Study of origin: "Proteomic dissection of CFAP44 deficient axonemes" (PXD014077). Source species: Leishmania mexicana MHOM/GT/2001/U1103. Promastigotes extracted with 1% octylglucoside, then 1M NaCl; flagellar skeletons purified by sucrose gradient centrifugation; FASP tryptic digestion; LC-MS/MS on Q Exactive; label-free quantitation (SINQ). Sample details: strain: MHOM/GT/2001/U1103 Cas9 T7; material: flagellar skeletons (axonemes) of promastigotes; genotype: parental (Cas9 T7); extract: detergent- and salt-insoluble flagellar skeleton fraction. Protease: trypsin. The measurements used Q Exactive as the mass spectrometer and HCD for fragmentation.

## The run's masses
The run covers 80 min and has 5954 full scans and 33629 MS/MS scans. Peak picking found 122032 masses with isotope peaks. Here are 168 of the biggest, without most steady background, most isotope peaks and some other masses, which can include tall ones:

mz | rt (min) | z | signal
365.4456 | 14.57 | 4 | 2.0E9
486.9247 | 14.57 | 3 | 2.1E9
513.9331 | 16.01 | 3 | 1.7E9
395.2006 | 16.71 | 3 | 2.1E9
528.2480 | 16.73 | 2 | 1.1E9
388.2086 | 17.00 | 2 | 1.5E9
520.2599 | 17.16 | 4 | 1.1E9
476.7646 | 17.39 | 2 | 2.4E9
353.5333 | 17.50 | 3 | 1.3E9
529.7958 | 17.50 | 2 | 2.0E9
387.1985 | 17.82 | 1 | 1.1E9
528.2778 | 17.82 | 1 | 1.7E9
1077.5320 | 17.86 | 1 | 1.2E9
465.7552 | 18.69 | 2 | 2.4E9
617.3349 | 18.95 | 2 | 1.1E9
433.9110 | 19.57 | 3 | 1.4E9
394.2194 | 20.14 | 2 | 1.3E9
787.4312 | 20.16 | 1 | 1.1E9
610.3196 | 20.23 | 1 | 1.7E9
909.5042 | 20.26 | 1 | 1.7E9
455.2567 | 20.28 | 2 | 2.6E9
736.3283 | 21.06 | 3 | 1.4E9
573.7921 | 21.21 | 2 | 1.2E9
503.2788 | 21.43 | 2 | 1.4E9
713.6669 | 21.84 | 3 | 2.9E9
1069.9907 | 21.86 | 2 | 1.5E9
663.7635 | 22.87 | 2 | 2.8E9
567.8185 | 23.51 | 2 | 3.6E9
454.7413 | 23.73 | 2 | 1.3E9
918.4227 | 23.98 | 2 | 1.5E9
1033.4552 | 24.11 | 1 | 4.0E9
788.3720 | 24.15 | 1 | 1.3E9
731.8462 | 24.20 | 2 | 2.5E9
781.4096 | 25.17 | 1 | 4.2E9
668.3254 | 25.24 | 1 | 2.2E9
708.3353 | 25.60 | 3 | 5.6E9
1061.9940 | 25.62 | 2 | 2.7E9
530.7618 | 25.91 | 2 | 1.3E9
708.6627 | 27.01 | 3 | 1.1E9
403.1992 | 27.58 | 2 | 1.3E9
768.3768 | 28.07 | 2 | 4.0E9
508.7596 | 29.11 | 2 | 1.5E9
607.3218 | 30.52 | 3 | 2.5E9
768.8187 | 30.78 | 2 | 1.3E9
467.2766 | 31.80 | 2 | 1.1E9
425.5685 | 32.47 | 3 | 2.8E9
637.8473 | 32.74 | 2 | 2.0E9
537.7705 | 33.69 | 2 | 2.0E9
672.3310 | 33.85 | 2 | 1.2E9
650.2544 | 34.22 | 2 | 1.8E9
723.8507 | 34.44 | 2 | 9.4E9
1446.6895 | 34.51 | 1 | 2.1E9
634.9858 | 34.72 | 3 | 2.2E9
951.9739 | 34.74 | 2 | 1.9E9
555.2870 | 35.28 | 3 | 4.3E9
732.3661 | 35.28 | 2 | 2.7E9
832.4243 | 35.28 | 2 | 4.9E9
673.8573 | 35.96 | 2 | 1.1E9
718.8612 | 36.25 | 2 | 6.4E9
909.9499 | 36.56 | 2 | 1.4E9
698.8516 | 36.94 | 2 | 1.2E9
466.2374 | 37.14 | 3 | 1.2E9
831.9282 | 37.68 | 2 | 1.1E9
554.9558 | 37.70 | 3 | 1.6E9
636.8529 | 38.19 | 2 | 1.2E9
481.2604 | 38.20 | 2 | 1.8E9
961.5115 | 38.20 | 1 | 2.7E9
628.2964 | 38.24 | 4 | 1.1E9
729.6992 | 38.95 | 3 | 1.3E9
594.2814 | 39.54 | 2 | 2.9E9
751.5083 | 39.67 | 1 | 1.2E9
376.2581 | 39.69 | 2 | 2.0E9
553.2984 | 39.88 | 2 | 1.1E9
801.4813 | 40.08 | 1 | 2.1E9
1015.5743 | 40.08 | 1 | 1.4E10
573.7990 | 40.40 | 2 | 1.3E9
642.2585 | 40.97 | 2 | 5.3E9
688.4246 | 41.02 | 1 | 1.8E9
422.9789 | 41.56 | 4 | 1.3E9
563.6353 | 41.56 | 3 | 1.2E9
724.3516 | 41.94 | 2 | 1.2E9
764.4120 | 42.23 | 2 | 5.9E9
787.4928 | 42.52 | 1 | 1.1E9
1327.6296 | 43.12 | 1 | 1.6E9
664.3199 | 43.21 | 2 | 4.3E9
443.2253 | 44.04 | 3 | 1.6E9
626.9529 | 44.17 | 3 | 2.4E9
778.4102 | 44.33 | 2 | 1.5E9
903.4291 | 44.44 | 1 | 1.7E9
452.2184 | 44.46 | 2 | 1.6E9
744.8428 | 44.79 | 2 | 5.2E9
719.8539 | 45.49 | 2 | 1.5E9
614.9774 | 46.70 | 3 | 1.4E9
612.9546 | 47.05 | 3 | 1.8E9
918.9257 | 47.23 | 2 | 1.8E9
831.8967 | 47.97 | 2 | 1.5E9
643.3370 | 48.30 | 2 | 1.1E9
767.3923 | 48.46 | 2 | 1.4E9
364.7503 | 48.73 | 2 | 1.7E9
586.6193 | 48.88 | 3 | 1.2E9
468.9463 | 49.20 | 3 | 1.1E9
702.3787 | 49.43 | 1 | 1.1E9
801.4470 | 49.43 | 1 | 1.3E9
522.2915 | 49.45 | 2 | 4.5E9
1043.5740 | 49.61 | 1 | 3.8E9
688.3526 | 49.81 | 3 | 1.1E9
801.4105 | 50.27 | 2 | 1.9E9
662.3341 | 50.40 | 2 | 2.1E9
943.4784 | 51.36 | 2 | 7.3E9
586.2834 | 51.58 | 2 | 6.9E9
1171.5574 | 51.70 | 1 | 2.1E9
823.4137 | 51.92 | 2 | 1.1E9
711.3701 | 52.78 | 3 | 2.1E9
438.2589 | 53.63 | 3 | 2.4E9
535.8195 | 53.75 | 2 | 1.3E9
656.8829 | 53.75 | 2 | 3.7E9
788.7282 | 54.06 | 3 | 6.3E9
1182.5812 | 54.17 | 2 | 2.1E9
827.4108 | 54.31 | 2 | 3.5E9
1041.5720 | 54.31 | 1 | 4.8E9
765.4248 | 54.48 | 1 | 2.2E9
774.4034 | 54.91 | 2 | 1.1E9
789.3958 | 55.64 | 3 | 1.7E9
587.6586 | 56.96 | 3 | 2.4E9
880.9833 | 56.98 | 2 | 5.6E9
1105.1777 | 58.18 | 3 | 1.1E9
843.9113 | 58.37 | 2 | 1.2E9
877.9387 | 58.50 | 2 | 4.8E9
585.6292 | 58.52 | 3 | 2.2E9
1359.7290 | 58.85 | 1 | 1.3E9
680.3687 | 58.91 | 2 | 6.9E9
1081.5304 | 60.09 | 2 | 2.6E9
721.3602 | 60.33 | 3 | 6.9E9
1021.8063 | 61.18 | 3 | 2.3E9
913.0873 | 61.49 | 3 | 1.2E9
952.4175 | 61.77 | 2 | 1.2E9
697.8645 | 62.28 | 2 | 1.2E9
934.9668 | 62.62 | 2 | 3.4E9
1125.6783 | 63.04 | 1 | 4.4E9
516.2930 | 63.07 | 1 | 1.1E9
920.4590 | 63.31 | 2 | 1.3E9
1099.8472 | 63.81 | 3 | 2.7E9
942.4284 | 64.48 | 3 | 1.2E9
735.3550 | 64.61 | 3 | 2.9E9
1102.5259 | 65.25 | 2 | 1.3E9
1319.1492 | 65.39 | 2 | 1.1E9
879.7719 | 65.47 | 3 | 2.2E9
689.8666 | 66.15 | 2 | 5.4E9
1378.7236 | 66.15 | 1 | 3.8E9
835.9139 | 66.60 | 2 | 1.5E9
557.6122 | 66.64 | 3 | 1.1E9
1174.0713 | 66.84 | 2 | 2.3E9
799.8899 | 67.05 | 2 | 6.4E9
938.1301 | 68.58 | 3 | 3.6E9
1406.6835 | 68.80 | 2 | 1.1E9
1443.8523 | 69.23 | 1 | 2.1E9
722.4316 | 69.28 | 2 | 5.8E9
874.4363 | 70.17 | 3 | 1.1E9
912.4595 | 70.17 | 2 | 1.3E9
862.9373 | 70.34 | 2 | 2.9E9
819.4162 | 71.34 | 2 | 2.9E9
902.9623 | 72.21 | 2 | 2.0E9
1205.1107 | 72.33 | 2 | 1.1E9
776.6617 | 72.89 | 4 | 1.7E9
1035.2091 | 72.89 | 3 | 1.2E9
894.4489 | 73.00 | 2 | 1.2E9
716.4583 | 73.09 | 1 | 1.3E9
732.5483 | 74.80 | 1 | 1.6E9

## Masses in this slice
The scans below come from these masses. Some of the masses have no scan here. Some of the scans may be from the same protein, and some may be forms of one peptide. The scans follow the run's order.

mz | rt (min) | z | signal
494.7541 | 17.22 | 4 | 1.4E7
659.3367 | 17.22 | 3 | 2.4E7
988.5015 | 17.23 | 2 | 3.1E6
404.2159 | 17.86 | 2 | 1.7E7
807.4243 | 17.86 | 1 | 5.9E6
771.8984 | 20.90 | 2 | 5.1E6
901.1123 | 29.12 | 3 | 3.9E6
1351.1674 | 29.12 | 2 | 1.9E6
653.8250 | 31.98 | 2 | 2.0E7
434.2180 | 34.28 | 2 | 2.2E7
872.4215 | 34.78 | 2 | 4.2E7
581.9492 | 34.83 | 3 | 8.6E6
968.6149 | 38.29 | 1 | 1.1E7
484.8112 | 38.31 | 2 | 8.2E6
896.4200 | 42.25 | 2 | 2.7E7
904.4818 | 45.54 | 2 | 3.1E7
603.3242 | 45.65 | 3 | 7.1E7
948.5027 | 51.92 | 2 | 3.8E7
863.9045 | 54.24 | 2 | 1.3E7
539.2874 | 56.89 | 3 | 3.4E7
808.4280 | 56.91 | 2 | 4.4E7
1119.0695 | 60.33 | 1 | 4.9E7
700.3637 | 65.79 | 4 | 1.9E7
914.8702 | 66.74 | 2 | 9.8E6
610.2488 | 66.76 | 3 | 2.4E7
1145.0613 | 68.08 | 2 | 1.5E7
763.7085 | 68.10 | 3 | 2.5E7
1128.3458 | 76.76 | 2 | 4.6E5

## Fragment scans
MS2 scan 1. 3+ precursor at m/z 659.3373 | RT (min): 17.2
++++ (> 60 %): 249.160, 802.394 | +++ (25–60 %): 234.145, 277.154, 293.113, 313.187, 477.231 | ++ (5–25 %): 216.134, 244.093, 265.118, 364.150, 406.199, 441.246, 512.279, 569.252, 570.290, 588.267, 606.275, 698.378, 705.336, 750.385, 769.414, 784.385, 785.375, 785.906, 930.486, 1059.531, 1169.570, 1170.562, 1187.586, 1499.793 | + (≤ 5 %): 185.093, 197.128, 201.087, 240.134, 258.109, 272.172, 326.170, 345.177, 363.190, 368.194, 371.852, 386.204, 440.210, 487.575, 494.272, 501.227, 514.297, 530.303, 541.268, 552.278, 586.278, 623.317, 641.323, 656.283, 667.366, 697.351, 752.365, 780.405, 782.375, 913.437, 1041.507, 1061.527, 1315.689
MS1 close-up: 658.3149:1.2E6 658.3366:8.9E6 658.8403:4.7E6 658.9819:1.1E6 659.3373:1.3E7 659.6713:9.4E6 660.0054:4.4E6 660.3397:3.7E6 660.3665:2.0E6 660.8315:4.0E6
Peak assignments: y2 at 234.145, y3 at 363.190, y5 at 606.275, y6 at 705.336, y7 at 802.394, y8 at 930.486, y9 at 1059.531, y10 at 1187.586, y11 at 1315.689, y14++ at 785.906, b2 at 277.154, b3 at 406.199, b4 at 477.231, b13 at 1499.793, b13++ at 750.385, y2-H2O at 216.134, y3-H2O at 345.177, y5-H2O at 588.267, y7-H2O at 784.385, y7-NH3 at 785.375, y9-H2O at 1041.507, y10-H2O at 1169.570, y10-NH3 at 1170.562, b7-H2O++ at 386.204, a2 at 249.160, internal PS at 185.093, internal PV at 197.128, internal EA at 201.087, internal EN at 244.093, internal QE at 258.109, internal YE-CO at 265.118, internal YE at 293.113, internal PSK at 313.187, internal PVE at 326.170, internal YEA at 364.150, internal PVEN at 440.210, internal PSKQ at 441.246, internal KQEK at 514.297, internal PVENE at 569.252, internal PSKQE at 570.290, internal PVENES at 656.283, internal PSKQEK at 698.378
Top candidate: IYEAPSKQEKPVENESK
Assignment confidence: 99%
From: Ribonucleoprotein p18, mitochondrial,putative (LMXM_15_0275, E9AQ29)

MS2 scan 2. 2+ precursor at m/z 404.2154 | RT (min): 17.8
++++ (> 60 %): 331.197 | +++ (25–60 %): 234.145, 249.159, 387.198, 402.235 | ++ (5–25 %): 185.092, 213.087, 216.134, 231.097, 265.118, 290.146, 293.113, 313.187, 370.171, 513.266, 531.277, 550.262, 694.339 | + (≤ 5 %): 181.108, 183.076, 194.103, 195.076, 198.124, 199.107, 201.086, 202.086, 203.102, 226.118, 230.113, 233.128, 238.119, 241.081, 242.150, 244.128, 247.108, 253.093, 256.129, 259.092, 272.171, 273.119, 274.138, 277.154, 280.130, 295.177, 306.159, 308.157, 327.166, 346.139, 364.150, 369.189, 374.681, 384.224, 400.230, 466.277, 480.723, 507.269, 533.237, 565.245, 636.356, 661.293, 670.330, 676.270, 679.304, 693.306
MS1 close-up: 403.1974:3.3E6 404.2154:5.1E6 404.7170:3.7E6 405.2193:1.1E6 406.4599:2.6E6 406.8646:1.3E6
Peak assignments: y2 at 234.145, y3 at 331.197, y4 at 402.235, y5 at 531.277, y6 at 694.339, b2 at 277.154, y2-H2O at 216.134, y3-H2O at 313.187, y4-H2O at 384.224, y5-H2O at 513.266, a2 at 249.159, internal EA-H2O at 183.076, internal PS at 185.092, internal EA at 201.086, internal APS-H2O at 238.119, internal APS at 256.129, internal YE-CO at 265.118, internal YE at 293.113, internal YEA-H2O at 346.139, internal YEA at 364.150
Top candidate: IYEAPSK
Assignment confidence: 99%
From: Ribonucleoprotein p18, mitochondrial,putative (LMXM_15_0275, E9AQ29)

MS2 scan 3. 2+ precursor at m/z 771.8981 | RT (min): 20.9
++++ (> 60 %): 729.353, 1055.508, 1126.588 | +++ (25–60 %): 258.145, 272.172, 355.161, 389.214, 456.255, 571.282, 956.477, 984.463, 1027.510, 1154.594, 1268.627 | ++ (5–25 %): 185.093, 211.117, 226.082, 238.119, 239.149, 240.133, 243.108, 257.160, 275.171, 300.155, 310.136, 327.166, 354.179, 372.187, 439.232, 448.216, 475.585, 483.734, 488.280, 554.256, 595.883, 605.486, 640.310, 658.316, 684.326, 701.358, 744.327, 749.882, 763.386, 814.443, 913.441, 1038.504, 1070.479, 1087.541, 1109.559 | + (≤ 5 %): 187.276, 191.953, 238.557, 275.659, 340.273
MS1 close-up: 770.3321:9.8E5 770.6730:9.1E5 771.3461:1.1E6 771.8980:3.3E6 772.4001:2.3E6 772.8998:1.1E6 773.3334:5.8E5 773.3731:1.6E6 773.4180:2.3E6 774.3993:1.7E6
Peak assignments: y2 at 275.171, y3 at 389.214, y4 at 488.280, y8 at 814.443, y11 at 1087.541, b4 at 456.255, b5 at 571.282, b6 at 658.316, b7 at 729.353, b9 at 913.441, b10 at 984.463, b11 at 1055.508, b12 at 1154.594, b13 at 1268.627, y2-H2O at 257.160, y2-NH3 at 258.145, y3-NH3 at 372.187, b2-NH3 at 211.117, b4-NH3 at 439.232, b5-NH3 at 554.256, b6-H2O at 640.310, b9-H2O++ at 448.216, b10-H2O++ at 483.734, b11-NH3 at 1038.504, a7 at 701.358, a10 at 956.477, a11 at 1027.510, a12 at 1126.588, parent-NH3++ at 763.386, internal PS at 185.093, internal NQ at 243.108, internal ALD at 300.155, internal APSA at 327.166
Top candidate: RALDDSAPSAAVNQK
Assignment confidence: 99%
From: CS domain-containing protein (LMXM_28_2170, E9B038)

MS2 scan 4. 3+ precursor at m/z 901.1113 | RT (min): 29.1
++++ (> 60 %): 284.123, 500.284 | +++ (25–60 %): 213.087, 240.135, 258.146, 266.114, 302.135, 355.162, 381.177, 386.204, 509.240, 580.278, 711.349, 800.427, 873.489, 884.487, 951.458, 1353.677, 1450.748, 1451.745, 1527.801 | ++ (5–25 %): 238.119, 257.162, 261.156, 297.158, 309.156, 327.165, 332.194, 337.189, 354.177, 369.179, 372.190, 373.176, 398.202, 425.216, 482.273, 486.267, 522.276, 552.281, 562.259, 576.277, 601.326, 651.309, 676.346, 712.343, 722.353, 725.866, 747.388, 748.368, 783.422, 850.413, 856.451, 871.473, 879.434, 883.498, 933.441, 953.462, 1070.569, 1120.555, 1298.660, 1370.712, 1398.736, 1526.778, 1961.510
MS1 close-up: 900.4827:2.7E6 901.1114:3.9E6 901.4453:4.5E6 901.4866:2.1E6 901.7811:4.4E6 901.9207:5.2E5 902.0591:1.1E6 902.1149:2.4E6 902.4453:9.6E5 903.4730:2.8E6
Peak assignments: y2 at 261.156, y3 at 332.194, y5 at 500.284, y6 at 601.326, y8 at 800.427, y9 at 871.473, y11 at 1070.569, y14 at 1353.677, y15 at 1450.748, y15++ at 725.866, b3 at 302.135, b4 at 373.176, y4-NH3 at 386.204, b2-H2O at 213.087, b3-H2O at 284.123, b4-H2O at 355.162, internal AAP at 240.135, internal NPP at 309.156, internal QTP at 327.165, internal APAP at 337.189, internal PAAN at 354.177, internal AAQT at 372.190, internal PPAD at 381.177, internal AQTP at 398.202, internal PAANA at 425.216, internal PPADQ at 509.240, internal PPADQA at 580.278, y15 isotope at 1451.745
Top candidate: ETAAPAPAANATANPPADQAAAQTPAANK
Assignment confidence: 90%
From: NTF2 domain-containing protein (LMXM_18_0300, E9ARG7)

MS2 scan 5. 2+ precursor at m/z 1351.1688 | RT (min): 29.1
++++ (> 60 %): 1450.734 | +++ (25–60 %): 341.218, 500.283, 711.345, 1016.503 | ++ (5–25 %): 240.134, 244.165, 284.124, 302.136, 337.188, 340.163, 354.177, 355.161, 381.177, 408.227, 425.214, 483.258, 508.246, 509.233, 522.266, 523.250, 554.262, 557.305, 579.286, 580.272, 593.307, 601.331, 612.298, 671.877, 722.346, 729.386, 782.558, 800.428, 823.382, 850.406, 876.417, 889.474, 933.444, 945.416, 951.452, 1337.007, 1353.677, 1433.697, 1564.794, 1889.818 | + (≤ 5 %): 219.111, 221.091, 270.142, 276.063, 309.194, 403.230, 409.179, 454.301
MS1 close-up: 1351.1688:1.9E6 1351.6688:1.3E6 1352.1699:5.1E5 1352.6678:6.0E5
The same neutral mass as scan 4, in a different charge state and at about the same time. The peaks in common include that scan's b3, y5, y6, y8, y14 and y15.
Peak assignments: y4 at 403.230, y5 at 500.283, y6 at 601.331, y7 at 729.386, y8 at 800.428, y14 at 1353.677, y15 at 1450.734, b3 at 302.136, y5-NH3 at 483.258, y15-NH3 at 1433.697, b3-H2O at 284.124, b4-H2O at 355.161, b6-H2O at 523.250, b10-H2O at 876.417, internal AAP at 240.134, internal APAP at 337.188, internal PAAN at 354.177, internal PPAD at 381.177, internal PAPAA at 408.227, internal PAANA at 425.214, internal PPADQ at 509.233, internal PAPAAN at 522.266, internal PADQAA at 554.262, internal PPADQA at 580.272
Top candidate: ETAAPAPAANATANPPADQAAAQTPAANK
Assignment confidence: 90%
From: NTF2 domain-containing protein (LMXM_18_0300, E9ARG7)

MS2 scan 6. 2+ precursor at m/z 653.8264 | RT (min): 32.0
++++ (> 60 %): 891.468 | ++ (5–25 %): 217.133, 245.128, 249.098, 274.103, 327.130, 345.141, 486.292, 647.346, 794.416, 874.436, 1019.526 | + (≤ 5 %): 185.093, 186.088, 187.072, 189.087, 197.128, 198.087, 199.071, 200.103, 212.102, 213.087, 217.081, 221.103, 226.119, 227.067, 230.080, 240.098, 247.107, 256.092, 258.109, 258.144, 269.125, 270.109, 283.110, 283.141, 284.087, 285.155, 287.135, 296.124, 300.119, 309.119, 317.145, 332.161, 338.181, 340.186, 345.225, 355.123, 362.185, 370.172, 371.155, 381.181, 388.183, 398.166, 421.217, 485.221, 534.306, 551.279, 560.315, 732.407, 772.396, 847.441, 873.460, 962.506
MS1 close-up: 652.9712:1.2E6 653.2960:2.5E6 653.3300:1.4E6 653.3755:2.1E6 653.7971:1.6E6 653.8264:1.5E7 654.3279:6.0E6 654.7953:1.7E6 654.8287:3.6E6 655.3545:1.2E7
Peak assignments: y3 at 345.225, y5 at 560.315, y6 at 647.346, y7 at 794.416, y8 at 891.468, y9 at 962.506, y10 at 1019.526, b4 at 345.141, y8-H2O at 873.460, y8-NH3 at 874.436, b3-H2O at 270.109, b4-H2O at 327.130, b5-H2O at 398.166, a4 at 317.145, internal EG at 187.072, internal SE-CO at 189.087, internal SE-H2O at 199.071, internal SE at 217.081, internal PF-CO at 217.133, internal GAP at 226.119, internal EGA-H2O at 240.098, internal PF at 245.128, internal SEG-H2O at 256.092, internal EGA at 258.109, internal NTA-H2O at 269.125, internal SEG at 274.103, internal NTA at 287.135, internal PFS at 332.161
Top candidate: ASEGAPFSNTAVR
Assignment confidence: 99%
From: NTF2 domain-containing protein (LMXM_18_0300, E9ARG7)

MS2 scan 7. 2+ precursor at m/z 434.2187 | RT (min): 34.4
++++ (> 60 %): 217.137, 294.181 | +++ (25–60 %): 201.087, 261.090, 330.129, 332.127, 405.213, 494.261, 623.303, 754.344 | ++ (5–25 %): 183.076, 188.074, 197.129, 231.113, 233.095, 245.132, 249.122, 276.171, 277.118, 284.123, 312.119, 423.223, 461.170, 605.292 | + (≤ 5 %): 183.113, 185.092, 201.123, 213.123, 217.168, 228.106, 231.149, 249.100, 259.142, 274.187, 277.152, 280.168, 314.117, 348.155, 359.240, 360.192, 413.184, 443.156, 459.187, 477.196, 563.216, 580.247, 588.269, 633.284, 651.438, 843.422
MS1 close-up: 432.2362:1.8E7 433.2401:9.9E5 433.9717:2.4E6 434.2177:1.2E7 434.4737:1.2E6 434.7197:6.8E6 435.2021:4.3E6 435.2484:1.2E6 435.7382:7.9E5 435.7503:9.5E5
Peak assignments: y2 at 294.181, y3 at 423.223, y4 at 494.261, y5 at 623.303, y6 at 754.344, b2 at 245.132, y2-H2O at 276.171, y2-NH3 at 277.152, y3-H2O at 405.213, y5-H2O at 605.292, a2 at 217.137, internal EA-H2O at 183.076, internal EA at 201.087, internal ME-CO at 233.095, internal EF-CO at 249.122, internal ME at 261.090, internal EF at 277.118, internal EAE-H2O at 312.119, internal MEA-H2O at 314.117, internal EAE at 330.129, internal MEA at 332.127, internal AEF at 348.155, internal MEAE at 461.170, internal EAEF at 477.196
Top candidate: LMEAEFK
Assignment confidence: 99%
From: Ribonucleoprotein p18, mitochondrial,putative (LMXM_15_0275, E9AQ29)

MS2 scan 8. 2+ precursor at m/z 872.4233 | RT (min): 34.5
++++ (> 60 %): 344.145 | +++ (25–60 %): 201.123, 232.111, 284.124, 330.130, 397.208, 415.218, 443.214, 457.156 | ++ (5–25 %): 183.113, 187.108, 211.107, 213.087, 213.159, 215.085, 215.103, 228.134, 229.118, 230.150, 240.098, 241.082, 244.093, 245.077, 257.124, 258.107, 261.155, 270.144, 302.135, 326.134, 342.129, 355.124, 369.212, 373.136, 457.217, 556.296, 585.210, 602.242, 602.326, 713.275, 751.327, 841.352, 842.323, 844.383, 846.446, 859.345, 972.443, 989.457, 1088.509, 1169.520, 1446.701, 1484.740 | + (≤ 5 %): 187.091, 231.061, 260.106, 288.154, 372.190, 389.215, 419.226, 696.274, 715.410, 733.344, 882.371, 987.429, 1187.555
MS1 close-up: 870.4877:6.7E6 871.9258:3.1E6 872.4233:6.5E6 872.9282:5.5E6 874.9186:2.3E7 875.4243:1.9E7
Peak assignments: y7 at 859.345, y8 at 987.429, y10 at 1187.555, b2 at 229.118, b3 at 344.145, b4 at 443.214, b5 at 556.296, y2-H2O at 257.124, y2-NH3 at 258.107, y7-NH3 at 842.323, b2-H2O at 211.107, b3-H2O at 326.134, a2 at 201.123, a4 at 415.218, internal DDV at 330.130, internal PDE at 342.129, internal EDQ-H2O at 355.124, internal EDQ at 373.136, internal PDED at 457.156, internal PDEDQQ at 713.275
Top candidate: IDDVIVTKPDEDQQQ with an M+1 precursor
Assignment confidence: 80%

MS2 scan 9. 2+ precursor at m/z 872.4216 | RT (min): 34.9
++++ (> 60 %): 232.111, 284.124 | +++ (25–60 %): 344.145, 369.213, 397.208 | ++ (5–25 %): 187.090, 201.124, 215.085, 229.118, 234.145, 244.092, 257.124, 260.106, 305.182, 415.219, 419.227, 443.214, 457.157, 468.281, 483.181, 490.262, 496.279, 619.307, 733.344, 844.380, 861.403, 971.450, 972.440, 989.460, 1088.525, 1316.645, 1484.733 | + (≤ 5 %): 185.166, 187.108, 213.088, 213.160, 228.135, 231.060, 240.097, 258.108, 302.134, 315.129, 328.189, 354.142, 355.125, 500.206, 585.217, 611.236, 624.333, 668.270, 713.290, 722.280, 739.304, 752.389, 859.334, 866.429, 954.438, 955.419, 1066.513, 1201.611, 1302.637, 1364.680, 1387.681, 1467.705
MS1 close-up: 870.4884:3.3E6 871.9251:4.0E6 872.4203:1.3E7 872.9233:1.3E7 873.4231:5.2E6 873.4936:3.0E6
Peak assignments: y2 at 234.145, y3 at 305.182, y4 at 419.227, y5 at 490.262, y6 at 619.307, y7 at 733.344, y8 at 861.403, y9 at 989.460, y10 at 1088.525, y11 at 1201.611, y12 at 1316.645, y13 at 1387.681, y14 at 1484.733, b2 at 260.106, y8-NH3 at 844.380, y9-H2O at 971.450, y9-NH3 at 972.440, y14-NH3 at 1467.705, a2 at 232.111, internal LV-CO at 185.166, internal DL-CO at 201.124, internal LV at 213.160, internal VQ at 228.135, internal DL at 229.118, internal NE at 244.092, internal QQ at 257.124, internal PAD at 284.124, internal NEA at 315.129, internal DLV at 328.189, internal PADL at 397.208, internal PADLV at 496.279, internal QQNE at 500.206, internal PADLVQ at 624.333
Top candidate: C[Carbamidomethyl]VPADLVQQNEANASK
Assignment confidence: 99%
From: Ribonucleoprotein p18, mitochondrial,putative (LMXM_15_0275, E9AQ29)

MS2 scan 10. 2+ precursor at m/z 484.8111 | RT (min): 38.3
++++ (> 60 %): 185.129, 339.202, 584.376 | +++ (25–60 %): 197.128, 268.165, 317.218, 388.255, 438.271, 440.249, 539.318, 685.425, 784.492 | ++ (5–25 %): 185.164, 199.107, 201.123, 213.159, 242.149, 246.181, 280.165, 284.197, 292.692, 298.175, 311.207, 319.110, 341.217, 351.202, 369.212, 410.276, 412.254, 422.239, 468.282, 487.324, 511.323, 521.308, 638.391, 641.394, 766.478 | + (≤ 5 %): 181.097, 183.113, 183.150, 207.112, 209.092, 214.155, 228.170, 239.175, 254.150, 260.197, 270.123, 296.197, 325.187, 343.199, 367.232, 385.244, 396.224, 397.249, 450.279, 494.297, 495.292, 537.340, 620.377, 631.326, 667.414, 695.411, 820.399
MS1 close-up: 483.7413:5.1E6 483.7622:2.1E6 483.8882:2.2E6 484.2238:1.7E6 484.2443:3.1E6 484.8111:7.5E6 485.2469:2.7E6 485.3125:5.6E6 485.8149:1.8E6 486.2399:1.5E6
Peak assignments: y2 at 246.181, y3 at 317.218, y4 at 388.255, y5 at 487.324, y6 at 584.376, y6++ at 292.692, y7 at 685.425, y8 at 784.492, b2 at 185.129, b3 at 284.197, b4 at 385.244, y2-H2O at 228.170, y7-H2O at 667.414, y8-H2O at 766.478, b4-H2O at 367.232, internal TP-H2O at 181.097, internal VT-H2O at 183.113, internal IV-CO at 185.164, internal PV at 197.128, internal TP at 199.107, internal VT at 201.123, internal IV at 213.159, internal VAA at 242.149, internal PVA at 268.165, internal VTP-H2O at 280.165, internal VTP at 298.175, internal PVAA at 339.202, internal VAAV at 341.217, internal TPVA at 369.212, internal PVAAV at 438.271
Top candidate: AIVTPVAAVK
Assignment confidence: 99%
From: NTF2 domain-containing protein (LMXM_18_0300, E9ARG7)

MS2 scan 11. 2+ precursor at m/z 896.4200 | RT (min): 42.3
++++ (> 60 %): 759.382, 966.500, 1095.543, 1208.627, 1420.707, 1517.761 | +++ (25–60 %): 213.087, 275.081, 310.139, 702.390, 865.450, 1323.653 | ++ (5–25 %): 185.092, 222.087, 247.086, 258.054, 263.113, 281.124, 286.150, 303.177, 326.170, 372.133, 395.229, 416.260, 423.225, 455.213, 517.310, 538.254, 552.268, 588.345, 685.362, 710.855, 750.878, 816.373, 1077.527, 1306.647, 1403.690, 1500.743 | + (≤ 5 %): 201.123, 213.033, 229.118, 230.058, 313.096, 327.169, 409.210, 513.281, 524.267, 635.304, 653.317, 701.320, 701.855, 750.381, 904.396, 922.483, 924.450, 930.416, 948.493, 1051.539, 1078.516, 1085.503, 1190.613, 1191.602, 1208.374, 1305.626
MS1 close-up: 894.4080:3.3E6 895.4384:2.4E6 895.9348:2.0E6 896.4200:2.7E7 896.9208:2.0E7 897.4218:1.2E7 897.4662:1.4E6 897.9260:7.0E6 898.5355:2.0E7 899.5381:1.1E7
Peak assignments: y2 at 303.177, y3 at 416.260, y4 at 517.310, y5 at 588.345, y6 at 702.390, y7 at 865.450, y8 at 966.500, y9 at 1095.543, y10 at 1208.627, y11 at 1323.653, y12 at 1420.707, y12++ at 710.855, y13 at 1517.761, y13++ at 759.382, b2 at 275.081, b3 at 372.133, y2-NH3 at 286.150, y6-NH3 at 685.362, y8-H2O at 948.493, y9-H2O at 1077.527, y9-NH3 at 1078.516, y10-H2O at 1190.613, y10-NH3 at 1191.602, y12-NH3 at 1403.690, y12-H2O++ at 701.855, y13-NH3 at 1500.743, y13-H2O++ at 750.381, b2-NH3 at 258.054, a2 at 247.086, internal PD-CO at 185.092, internal DL-CO at 201.123, internal PD at 213.087, internal DL at 229.118, internal PPD at 310.139, internal PDL at 326.170, internal PPDL at 423.225, internal PDLE at 455.213, internal PPDLE at 552.268, internal PPDLET at 653.317
Top candidate: NC[Carbamidomethyl]PPDLETYNATLQR
Assignment confidence: 99%
From: Ribonucleoprotein p18, mitochondrial,putative (LMXM_15_0275, E9AQ29)

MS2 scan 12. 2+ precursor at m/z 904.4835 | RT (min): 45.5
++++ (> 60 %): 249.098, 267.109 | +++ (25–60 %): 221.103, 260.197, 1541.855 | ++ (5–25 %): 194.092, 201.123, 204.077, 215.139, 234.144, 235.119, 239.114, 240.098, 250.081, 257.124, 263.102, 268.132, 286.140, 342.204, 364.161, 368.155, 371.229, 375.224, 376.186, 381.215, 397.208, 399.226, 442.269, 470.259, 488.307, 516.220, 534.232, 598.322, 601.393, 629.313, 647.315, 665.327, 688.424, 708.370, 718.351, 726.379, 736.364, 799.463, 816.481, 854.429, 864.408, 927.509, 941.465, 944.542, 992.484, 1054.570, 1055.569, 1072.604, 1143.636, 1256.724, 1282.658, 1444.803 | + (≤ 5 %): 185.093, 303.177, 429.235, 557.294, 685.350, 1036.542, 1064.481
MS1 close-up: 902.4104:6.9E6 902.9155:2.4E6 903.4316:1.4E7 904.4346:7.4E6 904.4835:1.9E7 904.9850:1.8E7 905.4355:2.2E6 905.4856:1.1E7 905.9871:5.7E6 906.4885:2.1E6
Peak assignments: y2 at 260.197, y3 at 375.224, y4 at 488.307, y5 at 601.393, y6 at 688.424, y7 at 816.481, y8 at 944.542, y9 at 1072.604, y10 at 1143.636, y11 at 1256.724, y13 at 1444.803, y14 at 1541.855, b2 at 267.109, b3 at 364.161, b6 at 665.327, b7 at 736.364, b9 at 992.484, y7-NH3 at 799.463, y8-NH3 at 927.509, y9-NH3 at 1055.569, b2-H2O at 249.098, b5-H2O at 534.232, b6-H2O at 647.315, b7-H2O at 718.351, b13-H2O++ at 708.370, a2 at 239.114, internal PS at 185.093, internal SL at 201.123, internal TL at 215.139, internal HP at 235.119, internal QQ at 257.124, internal PST-H2O at 268.132, internal PST at 286.140, internal LLD at 342.204, internal PSTL at 399.226, internal SLLD at 429.235, internal QSLL at 442.269, internal PSTLA at 470.259, internal PSTLAQ at 598.322
Top candidate: EHPSTLAQQQSLLDIK
Assignment confidence: 99%
From: Ribonucleoprotein p18, mitochondrial,putative (LMXM_15_0275, E9AQ29)

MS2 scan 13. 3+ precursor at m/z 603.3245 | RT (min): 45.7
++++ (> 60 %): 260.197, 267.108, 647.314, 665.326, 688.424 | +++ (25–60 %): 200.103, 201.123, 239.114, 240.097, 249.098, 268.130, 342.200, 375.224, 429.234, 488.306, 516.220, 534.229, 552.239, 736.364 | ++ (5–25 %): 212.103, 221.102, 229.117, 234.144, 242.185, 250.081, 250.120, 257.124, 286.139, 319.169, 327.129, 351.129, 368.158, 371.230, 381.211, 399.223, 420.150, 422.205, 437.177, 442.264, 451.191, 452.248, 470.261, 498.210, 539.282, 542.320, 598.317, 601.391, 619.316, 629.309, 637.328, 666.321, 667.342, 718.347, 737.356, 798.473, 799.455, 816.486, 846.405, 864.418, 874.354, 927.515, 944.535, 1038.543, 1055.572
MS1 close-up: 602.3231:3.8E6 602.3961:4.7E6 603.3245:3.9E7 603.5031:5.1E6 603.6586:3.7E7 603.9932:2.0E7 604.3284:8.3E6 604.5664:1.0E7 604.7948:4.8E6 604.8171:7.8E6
Same neutral mass as scan 12, in a different charge state and at about the same time. The peaks in common include scan 12's b7, y2, y3, y4, y5, y6, y7 and y8.
Peak assignments: y2 at 260.197, y3 at 375.224, y4 at 488.306, y5 at 601.391, y6 at 688.424, y7 at 816.486, y8 at 944.535, b2 at 267.108, b4 at 451.191, b5 at 552.239, b6 at 665.326, b7 at 736.364, b8 at 864.418, y2-H2O at 242.185, y7-H2O at 798.473, y7-NH3 at 799.455, y8-NH3 at 927.515, y9-NH3 at 1055.572, b2-H2O at 249.098, b5-H2O at 534.229, b6-H2O at 647.314, b7-H2O at 718.347, b8-H2O at 846.405, a2 at 239.114, a6 at 637.328, internal AQ at 200.103, internal SL at 201.123, internal LD at 229.117, internal QQ at 257.124, internal PST-H2O at 268.130, internal PST at 286.139, internal LLD at 342.200, internal PSTL at 399.223, internal SLLD at 429.234, internal QSLL at 442.264, internal PSTLA at 470.261, internal PSTLAQ at 598.317
Top candidate: EHPSTLAQQQSLLDIK
Assignment confidence: 99%
From: Ribonucleoprotein p18, mitochondrial,putative (LMXM_15_0275, E9AQ29)

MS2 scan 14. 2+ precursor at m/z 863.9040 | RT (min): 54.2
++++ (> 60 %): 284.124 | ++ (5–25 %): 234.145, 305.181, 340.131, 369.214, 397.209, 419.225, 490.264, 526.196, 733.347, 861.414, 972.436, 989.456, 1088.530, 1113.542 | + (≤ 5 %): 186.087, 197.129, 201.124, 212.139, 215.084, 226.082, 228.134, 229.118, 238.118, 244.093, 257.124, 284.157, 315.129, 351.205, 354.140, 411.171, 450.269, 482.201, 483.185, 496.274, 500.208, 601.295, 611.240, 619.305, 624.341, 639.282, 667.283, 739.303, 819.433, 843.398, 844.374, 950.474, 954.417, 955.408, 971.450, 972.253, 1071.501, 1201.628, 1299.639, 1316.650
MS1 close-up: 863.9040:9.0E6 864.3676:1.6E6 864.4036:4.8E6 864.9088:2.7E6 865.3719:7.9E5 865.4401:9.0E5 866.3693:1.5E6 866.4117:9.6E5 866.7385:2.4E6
Relative to scan 9, the neutral mass is about 17.04 Da lighter. Shared peaks include that scan's y5, y6, y7, y8, y9, y10, y11 and y12.
Peak assignments: y2 at 234.145, y3 at 305.181, y4 at 419.225, y5 at 490.264, y6 at 619.305, y7 at 733.347, y8 at 861.414, y9 at 989.456, y10 at 1088.530, y11 at 1201.628, y12 at 1316.650, b3 at 340.131, b4 at 411.171, b5 at 526.196, b6 at 639.282, y6-H2O at 601.295, y8-H2O at 843.398, y8-NH3 at 844.374, y9-H2O at 971.450, y9-NH3 at 972.436, y10-NH3 at 1071.501, y12-NH3 at 1299.639, a2 at 215.084, internal AN at 186.087, internal VP at 197.129, internal DL-CO at 201.124, internal NE-H2O at 226.082, internal VQ at 228.134, internal DL at 229.118, internal NE at 244.093, internal QQ at 257.124, internal PAD at 284.124, internal NEA at 315.129, internal PADL at 397.209, internal PADLV at 496.274, internal QQNE at 500.208
Top candidate: C[Pyro-carbamidomethyl]VPADLVQQNEANASK
Assignment confidence: 70%
From: Ribonucleoprotein p18, mitochondrial,putative (LMXM_15_0275, E9AQ29), if the peptide is right

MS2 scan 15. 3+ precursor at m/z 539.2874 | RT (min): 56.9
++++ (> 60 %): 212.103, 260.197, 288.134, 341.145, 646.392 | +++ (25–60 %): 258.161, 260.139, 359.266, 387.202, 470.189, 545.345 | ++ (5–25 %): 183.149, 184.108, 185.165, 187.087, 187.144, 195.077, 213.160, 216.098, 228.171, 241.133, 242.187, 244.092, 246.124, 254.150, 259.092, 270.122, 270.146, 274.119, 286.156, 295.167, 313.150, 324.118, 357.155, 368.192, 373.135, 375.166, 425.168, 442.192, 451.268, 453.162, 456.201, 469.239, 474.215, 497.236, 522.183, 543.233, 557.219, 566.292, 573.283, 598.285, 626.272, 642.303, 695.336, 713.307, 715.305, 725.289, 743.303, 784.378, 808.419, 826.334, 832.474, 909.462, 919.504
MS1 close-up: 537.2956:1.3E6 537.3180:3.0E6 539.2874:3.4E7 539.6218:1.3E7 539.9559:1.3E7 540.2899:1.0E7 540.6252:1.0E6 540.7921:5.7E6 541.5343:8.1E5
Peak assignments: y2 at 260.197, y3 at 359.266, y4 at 545.345, y5 at 646.392, y6 at 832.474, y7 at 919.504, b2 at 228.171, b7 at 784.378, y2-H2O at 242.187, internal PNE at 341.145, internal SWT-H2O at 357.155, internal NEE at 373.135, internal SWT at 375.166, internal TWV at 387.202, internal WTW-H2O at 456.201, internal KPNE at 469.239, internal PNEE at 470.189, internal WTW at 474.215, internal PNEES at 557.219, internal WTWV at 573.283, internal PNEESW at 743.303
Top candidate: VKPNEESWTWVLK
Assignment confidence: 99%
From: Ribonucleoprotein p18, mitochondrial,putative (LMXM_15_0275, E9AQ29)

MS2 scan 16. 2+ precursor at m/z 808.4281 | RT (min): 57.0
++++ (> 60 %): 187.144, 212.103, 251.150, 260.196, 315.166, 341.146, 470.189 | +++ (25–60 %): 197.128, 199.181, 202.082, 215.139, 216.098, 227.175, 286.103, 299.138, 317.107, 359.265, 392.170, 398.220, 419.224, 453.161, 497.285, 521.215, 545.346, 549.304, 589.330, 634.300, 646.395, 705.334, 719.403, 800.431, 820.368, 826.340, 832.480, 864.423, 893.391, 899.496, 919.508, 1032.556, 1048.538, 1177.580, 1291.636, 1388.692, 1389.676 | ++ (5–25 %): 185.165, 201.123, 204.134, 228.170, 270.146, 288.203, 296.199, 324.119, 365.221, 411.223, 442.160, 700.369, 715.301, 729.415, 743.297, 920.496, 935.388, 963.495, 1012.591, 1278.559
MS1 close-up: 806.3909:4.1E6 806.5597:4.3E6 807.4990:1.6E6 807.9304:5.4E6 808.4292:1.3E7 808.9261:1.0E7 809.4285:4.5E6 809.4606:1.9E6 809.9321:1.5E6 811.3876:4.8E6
The same neutral mass as scan 15, at another charge and at about the same time. The peaks in common include that scan's b2, y2, y3, y4, y5, y6 and y7.
Peak assignments: y2 at 260.196, y3 at 359.265, y4 at 545.346, y5 at 646.395, y6 at 832.480, y7 at 919.508, y8 at 1048.538, y9 at 1177.580, y10 at 1291.636, y11 at 1388.692, b2 at 228.170, internal PNE at 341.146, internal PNEE at 470.189, internal PNEESW at 743.297
Top candidate: VKPNEESWTWVLK
Assignment confidence: 99%
From: Ribonucleoprotein p18, mitochondrial,putative (LMXM_15_0275, E9AQ29)
Further peaks fit a co-eluting peptide: LLSNLLVM[Oxidation]QGLSQGK/2 at m/z 808.96, with y2 at 204.134, b2 at 227.175, y4 at 419.224, y6 at 589.330, y8 at 864.423, y9 at 963.495

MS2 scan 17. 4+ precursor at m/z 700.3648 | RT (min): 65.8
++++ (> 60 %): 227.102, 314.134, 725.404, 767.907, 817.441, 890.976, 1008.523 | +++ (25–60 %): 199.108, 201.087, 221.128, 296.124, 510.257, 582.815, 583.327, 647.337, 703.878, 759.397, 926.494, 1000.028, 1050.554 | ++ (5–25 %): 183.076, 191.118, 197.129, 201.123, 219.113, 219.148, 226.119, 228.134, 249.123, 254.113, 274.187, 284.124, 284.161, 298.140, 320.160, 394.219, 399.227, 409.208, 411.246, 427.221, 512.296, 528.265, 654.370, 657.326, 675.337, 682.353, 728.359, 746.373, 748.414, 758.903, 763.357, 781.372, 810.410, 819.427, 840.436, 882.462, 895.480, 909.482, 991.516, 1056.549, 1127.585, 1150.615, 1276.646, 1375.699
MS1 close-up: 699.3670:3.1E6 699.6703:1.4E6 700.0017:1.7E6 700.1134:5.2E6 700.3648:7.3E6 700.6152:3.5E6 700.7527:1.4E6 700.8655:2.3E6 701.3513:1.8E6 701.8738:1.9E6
Peak assignments: y2 at 274.187, y3 at 411.246, y4 at 512.296, y5 at 583.327, y6 at 654.370, y7 at 725.404, y8 at 840.436, y10 at 1008.523, y11++ at 582.815, y12++ at 647.337, y13++ at 703.878, y14++ at 767.907, y15++ at 817.441, y16++ at 890.976, y17++ at 926.494, y18++ at 1000.028, y19++ at 1050.554, y21++ at 1150.615, b2 at 201.087, y3-NH3 at 394.219, y12-NH3 at 1276.646, y14-H2O++ at 758.903, y14-NH3++ at 759.397, y16-NH3++ at 882.462, y18-NH3++ at 991.516, b2-H2O at 183.076, b3-H2O at 254.113, b8-H2O at 781.372, internal FA-CO at 191.118, internal PE-CO at 199.108, internal SI at 201.123, internal FA at 219.113, internal TF-CO at 221.128, internal PE at 227.102, internal VQ at 228.134, internal TF at 249.123, internal PAD at 284.124, internal PES-H2O at 296.124, internal APE at 298.140, internal PES at 314.134, internal TFA at 320.160, internal PESI at 427.221, internal PESIT at 528.265, internal PESITF at 675.337
Top candidate: EAAPESITFAFVQLERPADAAATHVR with an M+1 precursor
Assignment confidence: 99%
From: NTF2 domain-containing protein (LMXM_18_0300, E9ARG7)

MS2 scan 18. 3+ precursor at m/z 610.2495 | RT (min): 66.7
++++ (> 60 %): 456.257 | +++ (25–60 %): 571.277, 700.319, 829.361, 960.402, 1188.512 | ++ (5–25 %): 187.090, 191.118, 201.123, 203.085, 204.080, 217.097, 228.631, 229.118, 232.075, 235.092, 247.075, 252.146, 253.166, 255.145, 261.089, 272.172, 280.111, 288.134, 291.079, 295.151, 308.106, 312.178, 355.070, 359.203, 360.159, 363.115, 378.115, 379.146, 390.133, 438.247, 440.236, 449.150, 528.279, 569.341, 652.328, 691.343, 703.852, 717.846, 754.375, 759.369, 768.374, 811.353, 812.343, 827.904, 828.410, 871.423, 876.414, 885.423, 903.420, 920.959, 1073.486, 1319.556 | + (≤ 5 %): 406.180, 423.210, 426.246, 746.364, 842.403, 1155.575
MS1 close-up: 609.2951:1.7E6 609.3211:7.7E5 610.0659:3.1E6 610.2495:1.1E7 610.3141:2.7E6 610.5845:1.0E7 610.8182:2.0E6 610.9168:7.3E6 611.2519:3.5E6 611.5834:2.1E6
Peak assignments: y2 at 312.178, y3 at 440.236, y4 at 571.277, y5 at 700.319, y6 at 829.361, y7 at 960.402, y8 at 1073.486, y9 at 1188.512, y10 at 1319.556, b2 at 308.106, b3 at 379.146, y2-NH3 at 295.151, y3-NH3 at 423.210, y6-H2O at 811.353, y6-NH3 at 812.343, y6-H2O++ at 406.180, a2 at 280.111, internal MDL at 360.159, internal C[Carbamidomethyl]AM at 363.115, internal MMD at 378.115, internal MEE at 390.133, internal AMMD at 449.150
Top candidate: FC[Carbamidomethyl]AMMDLMEEMQHR
Assignment confidence: 99%
From: Ribonucleoprotein p18, mitochondrial,putative (LMXM_15_0275, E9AQ29)

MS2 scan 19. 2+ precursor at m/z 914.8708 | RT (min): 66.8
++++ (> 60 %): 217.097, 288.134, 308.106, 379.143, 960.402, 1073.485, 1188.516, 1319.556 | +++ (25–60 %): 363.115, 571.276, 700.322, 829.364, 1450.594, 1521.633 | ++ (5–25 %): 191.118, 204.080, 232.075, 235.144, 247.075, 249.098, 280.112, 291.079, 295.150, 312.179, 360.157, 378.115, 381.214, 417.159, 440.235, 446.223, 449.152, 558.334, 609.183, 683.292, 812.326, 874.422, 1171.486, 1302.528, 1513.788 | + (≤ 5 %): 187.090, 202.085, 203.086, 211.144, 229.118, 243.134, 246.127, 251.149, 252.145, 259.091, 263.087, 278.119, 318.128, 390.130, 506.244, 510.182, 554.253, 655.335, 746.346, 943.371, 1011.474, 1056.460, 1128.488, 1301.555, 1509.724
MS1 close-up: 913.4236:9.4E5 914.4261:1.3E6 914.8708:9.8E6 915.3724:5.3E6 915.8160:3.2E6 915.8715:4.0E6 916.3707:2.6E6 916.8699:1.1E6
Same neutral mass as scan 18, at another charge and at about the same time. The peaks in common include scan 18's y3, y4, y5, y6, y7, y8, y9 and y10.
Peak assignments: y2 at 312.179, y3 at 440.235, y4 at 571.276, y5 at 700.322, y6 at 829.364, y7 at 960.402, y8 at 1073.485, y9 at 1188.516, y10 at 1319.556, y11 at 1450.594, y12 at 1521.633, b2 at 308.106, b3 at 379.143, b4 at 510.182, y2-NH3 at 295.150, y4-NH3 at 554.253, y5-NH3 at 683.292, y7-NH3 at 943.371, y8-NH3 at 1056.460, y9-NH3 at 1171.486, y10-H2O at 1301.555, y10-NH3 at 1302.528, a2 at 280.112, internal AM at 203.086, internal C[Carbamidomethyl]A-CO at 204.080, internal DL at 229.118, internal C[Carbamidomethyl]A at 232.075, internal MD at 247.075, internal EE at 259.091, internal MM at 263.087, internal MDL at 360.157, internal C[Carbamidomethyl]AM at 363.115, internal MMD at 378.115, internal MEE at 390.130, internal AMMD at 449.152
Top candidate: FC[Carbamidomethyl]AMMDLMEEMQHR
Assignment confidence: 99%
From: Ribonucleoprotein p18, mitochondrial,putative (LMXM_15_0275, E9AQ29)

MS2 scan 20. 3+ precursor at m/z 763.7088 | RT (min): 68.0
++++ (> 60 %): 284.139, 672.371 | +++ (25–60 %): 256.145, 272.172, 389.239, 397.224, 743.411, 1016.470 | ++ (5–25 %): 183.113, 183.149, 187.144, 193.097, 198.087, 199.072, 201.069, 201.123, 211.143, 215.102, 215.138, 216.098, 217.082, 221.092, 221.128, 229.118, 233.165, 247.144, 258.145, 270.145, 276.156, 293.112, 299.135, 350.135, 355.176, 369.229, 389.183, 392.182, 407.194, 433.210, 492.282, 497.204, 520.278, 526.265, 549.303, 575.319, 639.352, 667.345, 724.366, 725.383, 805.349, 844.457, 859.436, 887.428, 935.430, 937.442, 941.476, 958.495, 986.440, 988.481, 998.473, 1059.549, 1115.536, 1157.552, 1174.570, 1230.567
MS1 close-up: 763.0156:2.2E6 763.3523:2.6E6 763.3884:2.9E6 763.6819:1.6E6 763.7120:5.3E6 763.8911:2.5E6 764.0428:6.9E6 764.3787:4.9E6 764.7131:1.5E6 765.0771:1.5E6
Peak assignments: y2 at 276.156, y3 at 389.239, y4 at 575.319, y5 at 672.371, y6 at 743.411, y7 at 844.457, y8 at 958.495, y9 at 1059.549, y10 at 1174.570, b3 at 407.194, b4 at 520.278, b5 at 667.345, b6 at 724.366, b7 at 887.428, b8 at 1016.470, b9 at 1115.536, b10 at 1230.567, y2-H2O at 258.145, y8-NH3 at 941.476, y10-NH3 at 1157.552, b3-H2O at 389.183, b8-H2O at 998.473, a4 at 492.282, a5 at 639.352, a7 at 859.436, a8 at 988.481, internal GY-CO at 193.097, internal TN-H2O at 198.087, internal DT-H2O at 199.072, internal DL-CO at 201.123, internal VD at 215.102, internal TN at 216.098, internal DT at 217.082, internal GY at 221.092, internal DL at 229.118, internal PW-CO at 256.145, internal TAP at 270.145, internal PW at 284.139, internal YE at 293.112, internal GYE at 350.135, internal APW at 355.176, internal YDL at 392.182, internal PWI at 397.224, internal DLFG at 433.210, internal FGYE at 497.204, internal PWIE at 526.265
Top candidate: KYDLFGYEVDTNTAPWIEK
Assignment confidence: 99%
From: Ribonucleoprotein p18, mitochondrial,putative (LMXM_15_0275, E9AQ29)

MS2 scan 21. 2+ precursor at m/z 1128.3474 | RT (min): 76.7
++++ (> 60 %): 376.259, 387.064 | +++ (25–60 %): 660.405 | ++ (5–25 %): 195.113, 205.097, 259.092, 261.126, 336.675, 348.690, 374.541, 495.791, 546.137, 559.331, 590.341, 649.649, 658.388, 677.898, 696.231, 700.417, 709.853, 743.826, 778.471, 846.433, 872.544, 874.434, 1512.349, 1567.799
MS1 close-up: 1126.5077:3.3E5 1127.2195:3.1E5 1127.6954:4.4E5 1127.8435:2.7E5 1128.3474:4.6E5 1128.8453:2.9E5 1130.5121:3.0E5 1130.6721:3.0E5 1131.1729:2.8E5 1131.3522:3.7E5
Peak assignments: no assignments
Top candidate: not identified

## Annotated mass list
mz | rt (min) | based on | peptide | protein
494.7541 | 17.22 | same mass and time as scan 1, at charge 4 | IYEAPSKQEKPVENESK | Ribonucleoprotein p18, mitochondrial,putative (E9AQ29)
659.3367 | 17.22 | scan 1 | IYEAPSKQEKPVENESK | Ribonucleoprotein p18, mitochondrial,putative (E9AQ29)
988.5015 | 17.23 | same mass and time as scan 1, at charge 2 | IYEAPSKQEKPVENESK | Ribonucleoprotein p18, mitochondrial,putative (E9AQ29)
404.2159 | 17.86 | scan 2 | IYEAPSK | Ribonucleoprotein p18, mitochondrial,putative (E9AQ29)
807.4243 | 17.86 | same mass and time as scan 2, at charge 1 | IYEAPSK | Ribonucleoprotein p18, mitochondrial,putative (E9AQ29)
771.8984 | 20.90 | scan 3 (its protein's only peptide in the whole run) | RALDDSAPSAAVNQK | CS domain-containing protein (E9B038) (rests on one peptide)
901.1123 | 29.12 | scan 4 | ETAAPAPAANATANPPADQAAAQTPAANK | NTF2 domain-containing protein (E9ARG7)
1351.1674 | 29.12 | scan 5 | ETAAPAPAANATANPPADQAAAQTPAANK | NTF2 domain-containing protein (E9ARG7)
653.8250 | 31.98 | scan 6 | ASEGAPFSNTAVR | NTF2 domain-containing protein (E9ARG7)
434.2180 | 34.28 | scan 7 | LMEAEFK | Ribonucleoprotein p18, mitochondrial,putative (E9AQ29)
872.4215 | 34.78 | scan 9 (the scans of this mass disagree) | C[Carbamidomethyl]VPADLVQQNEANASK | Ribonucleoprotein p18, mitochondrial,putative (E9AQ29)
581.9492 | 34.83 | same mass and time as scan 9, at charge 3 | C[Carbamidomethyl]VPADLVQQNEANASK | Ribonucleoprotein p18, mitochondrial,putative (E9AQ29)
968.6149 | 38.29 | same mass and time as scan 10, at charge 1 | AIVTPVAAVK | NTF2 domain-containing protein (E9ARG7)
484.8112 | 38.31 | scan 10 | AIVTPVAAVK | NTF2 domain-containing protein (E9ARG7)
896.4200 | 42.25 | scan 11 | NC[Carbamidomethyl]PPDLETYNATLQR | Ribonucleoprotein p18, mitochondrial,putative (E9AQ29)
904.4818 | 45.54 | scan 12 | EHPSTLAQQQSLLDIK | Ribonucleoprotein p18, mitochondrial,putative (E9AQ29)
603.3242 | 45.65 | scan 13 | EHPSTLAQQQSLLDIK | Ribonucleoprotein p18, mitochondrial,putative (E9AQ29)
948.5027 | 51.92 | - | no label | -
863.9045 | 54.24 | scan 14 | C[Pyro-carbamidomethyl]VPADLVQQNEANASK (uncertain) | Ribonucleoprotein p18, mitochondrial,putative (E9AQ29), if the peptide is right
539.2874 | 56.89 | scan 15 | VKPNEESWTWVLK | Ribonucleoprotein p18, mitochondrial,putative (E9AQ29)
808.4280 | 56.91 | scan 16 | VKPNEESWTWVLK | Ribonucleoprotein p18, mitochondrial,putative (E9AQ29)
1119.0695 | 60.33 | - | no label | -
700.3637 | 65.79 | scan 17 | EAAPESITFAFVQLERPADAAATHVR with an M+1 precursor | NTF2 domain-containing protein (E9ARG7)
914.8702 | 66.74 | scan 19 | FC[Carbamidomethyl]AMMDLMEEMQHR | Ribonucleoprotein p18, mitochondrial,putative (E9AQ29)
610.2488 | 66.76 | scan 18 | FC[Carbamidomethyl]AMMDLMEEMQHR | Ribonucleoprotein p18, mitochondrial,putative (E9AQ29)
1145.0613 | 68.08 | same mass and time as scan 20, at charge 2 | KYDLFGYEVDTNTAPWIEK | Ribonucleoprotein p18, mitochondrial,putative (E9AQ29)
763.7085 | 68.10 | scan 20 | KYDLFGYEVDTNTAPWIEK | Ribonucleoprotein p18, mitochondrial,putative (E9AQ29)
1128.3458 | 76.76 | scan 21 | no label | -

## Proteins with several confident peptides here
- Scans 1, 2, 7, 9, 11, 12, 13, 15, 16, 18, 19 and 20: 9 peptides of Ribonucleoprotein p18, mitochondrial,putative (LMXM_15_0275, E9AQ29). These scans cover residues 25-43, 64-109, 112-124, 141-163 and 170-185 of its 187 residues. Scan 14 may belong here too.
- Scans 4, 5, 6, 10 and 17: 4 peptides of NTF2 domain-containing protein (LMXM_18_0300, E9ARG7). These scans cover residues 175-203, 217-229, 295-304 and 319-344 of its 388 residues.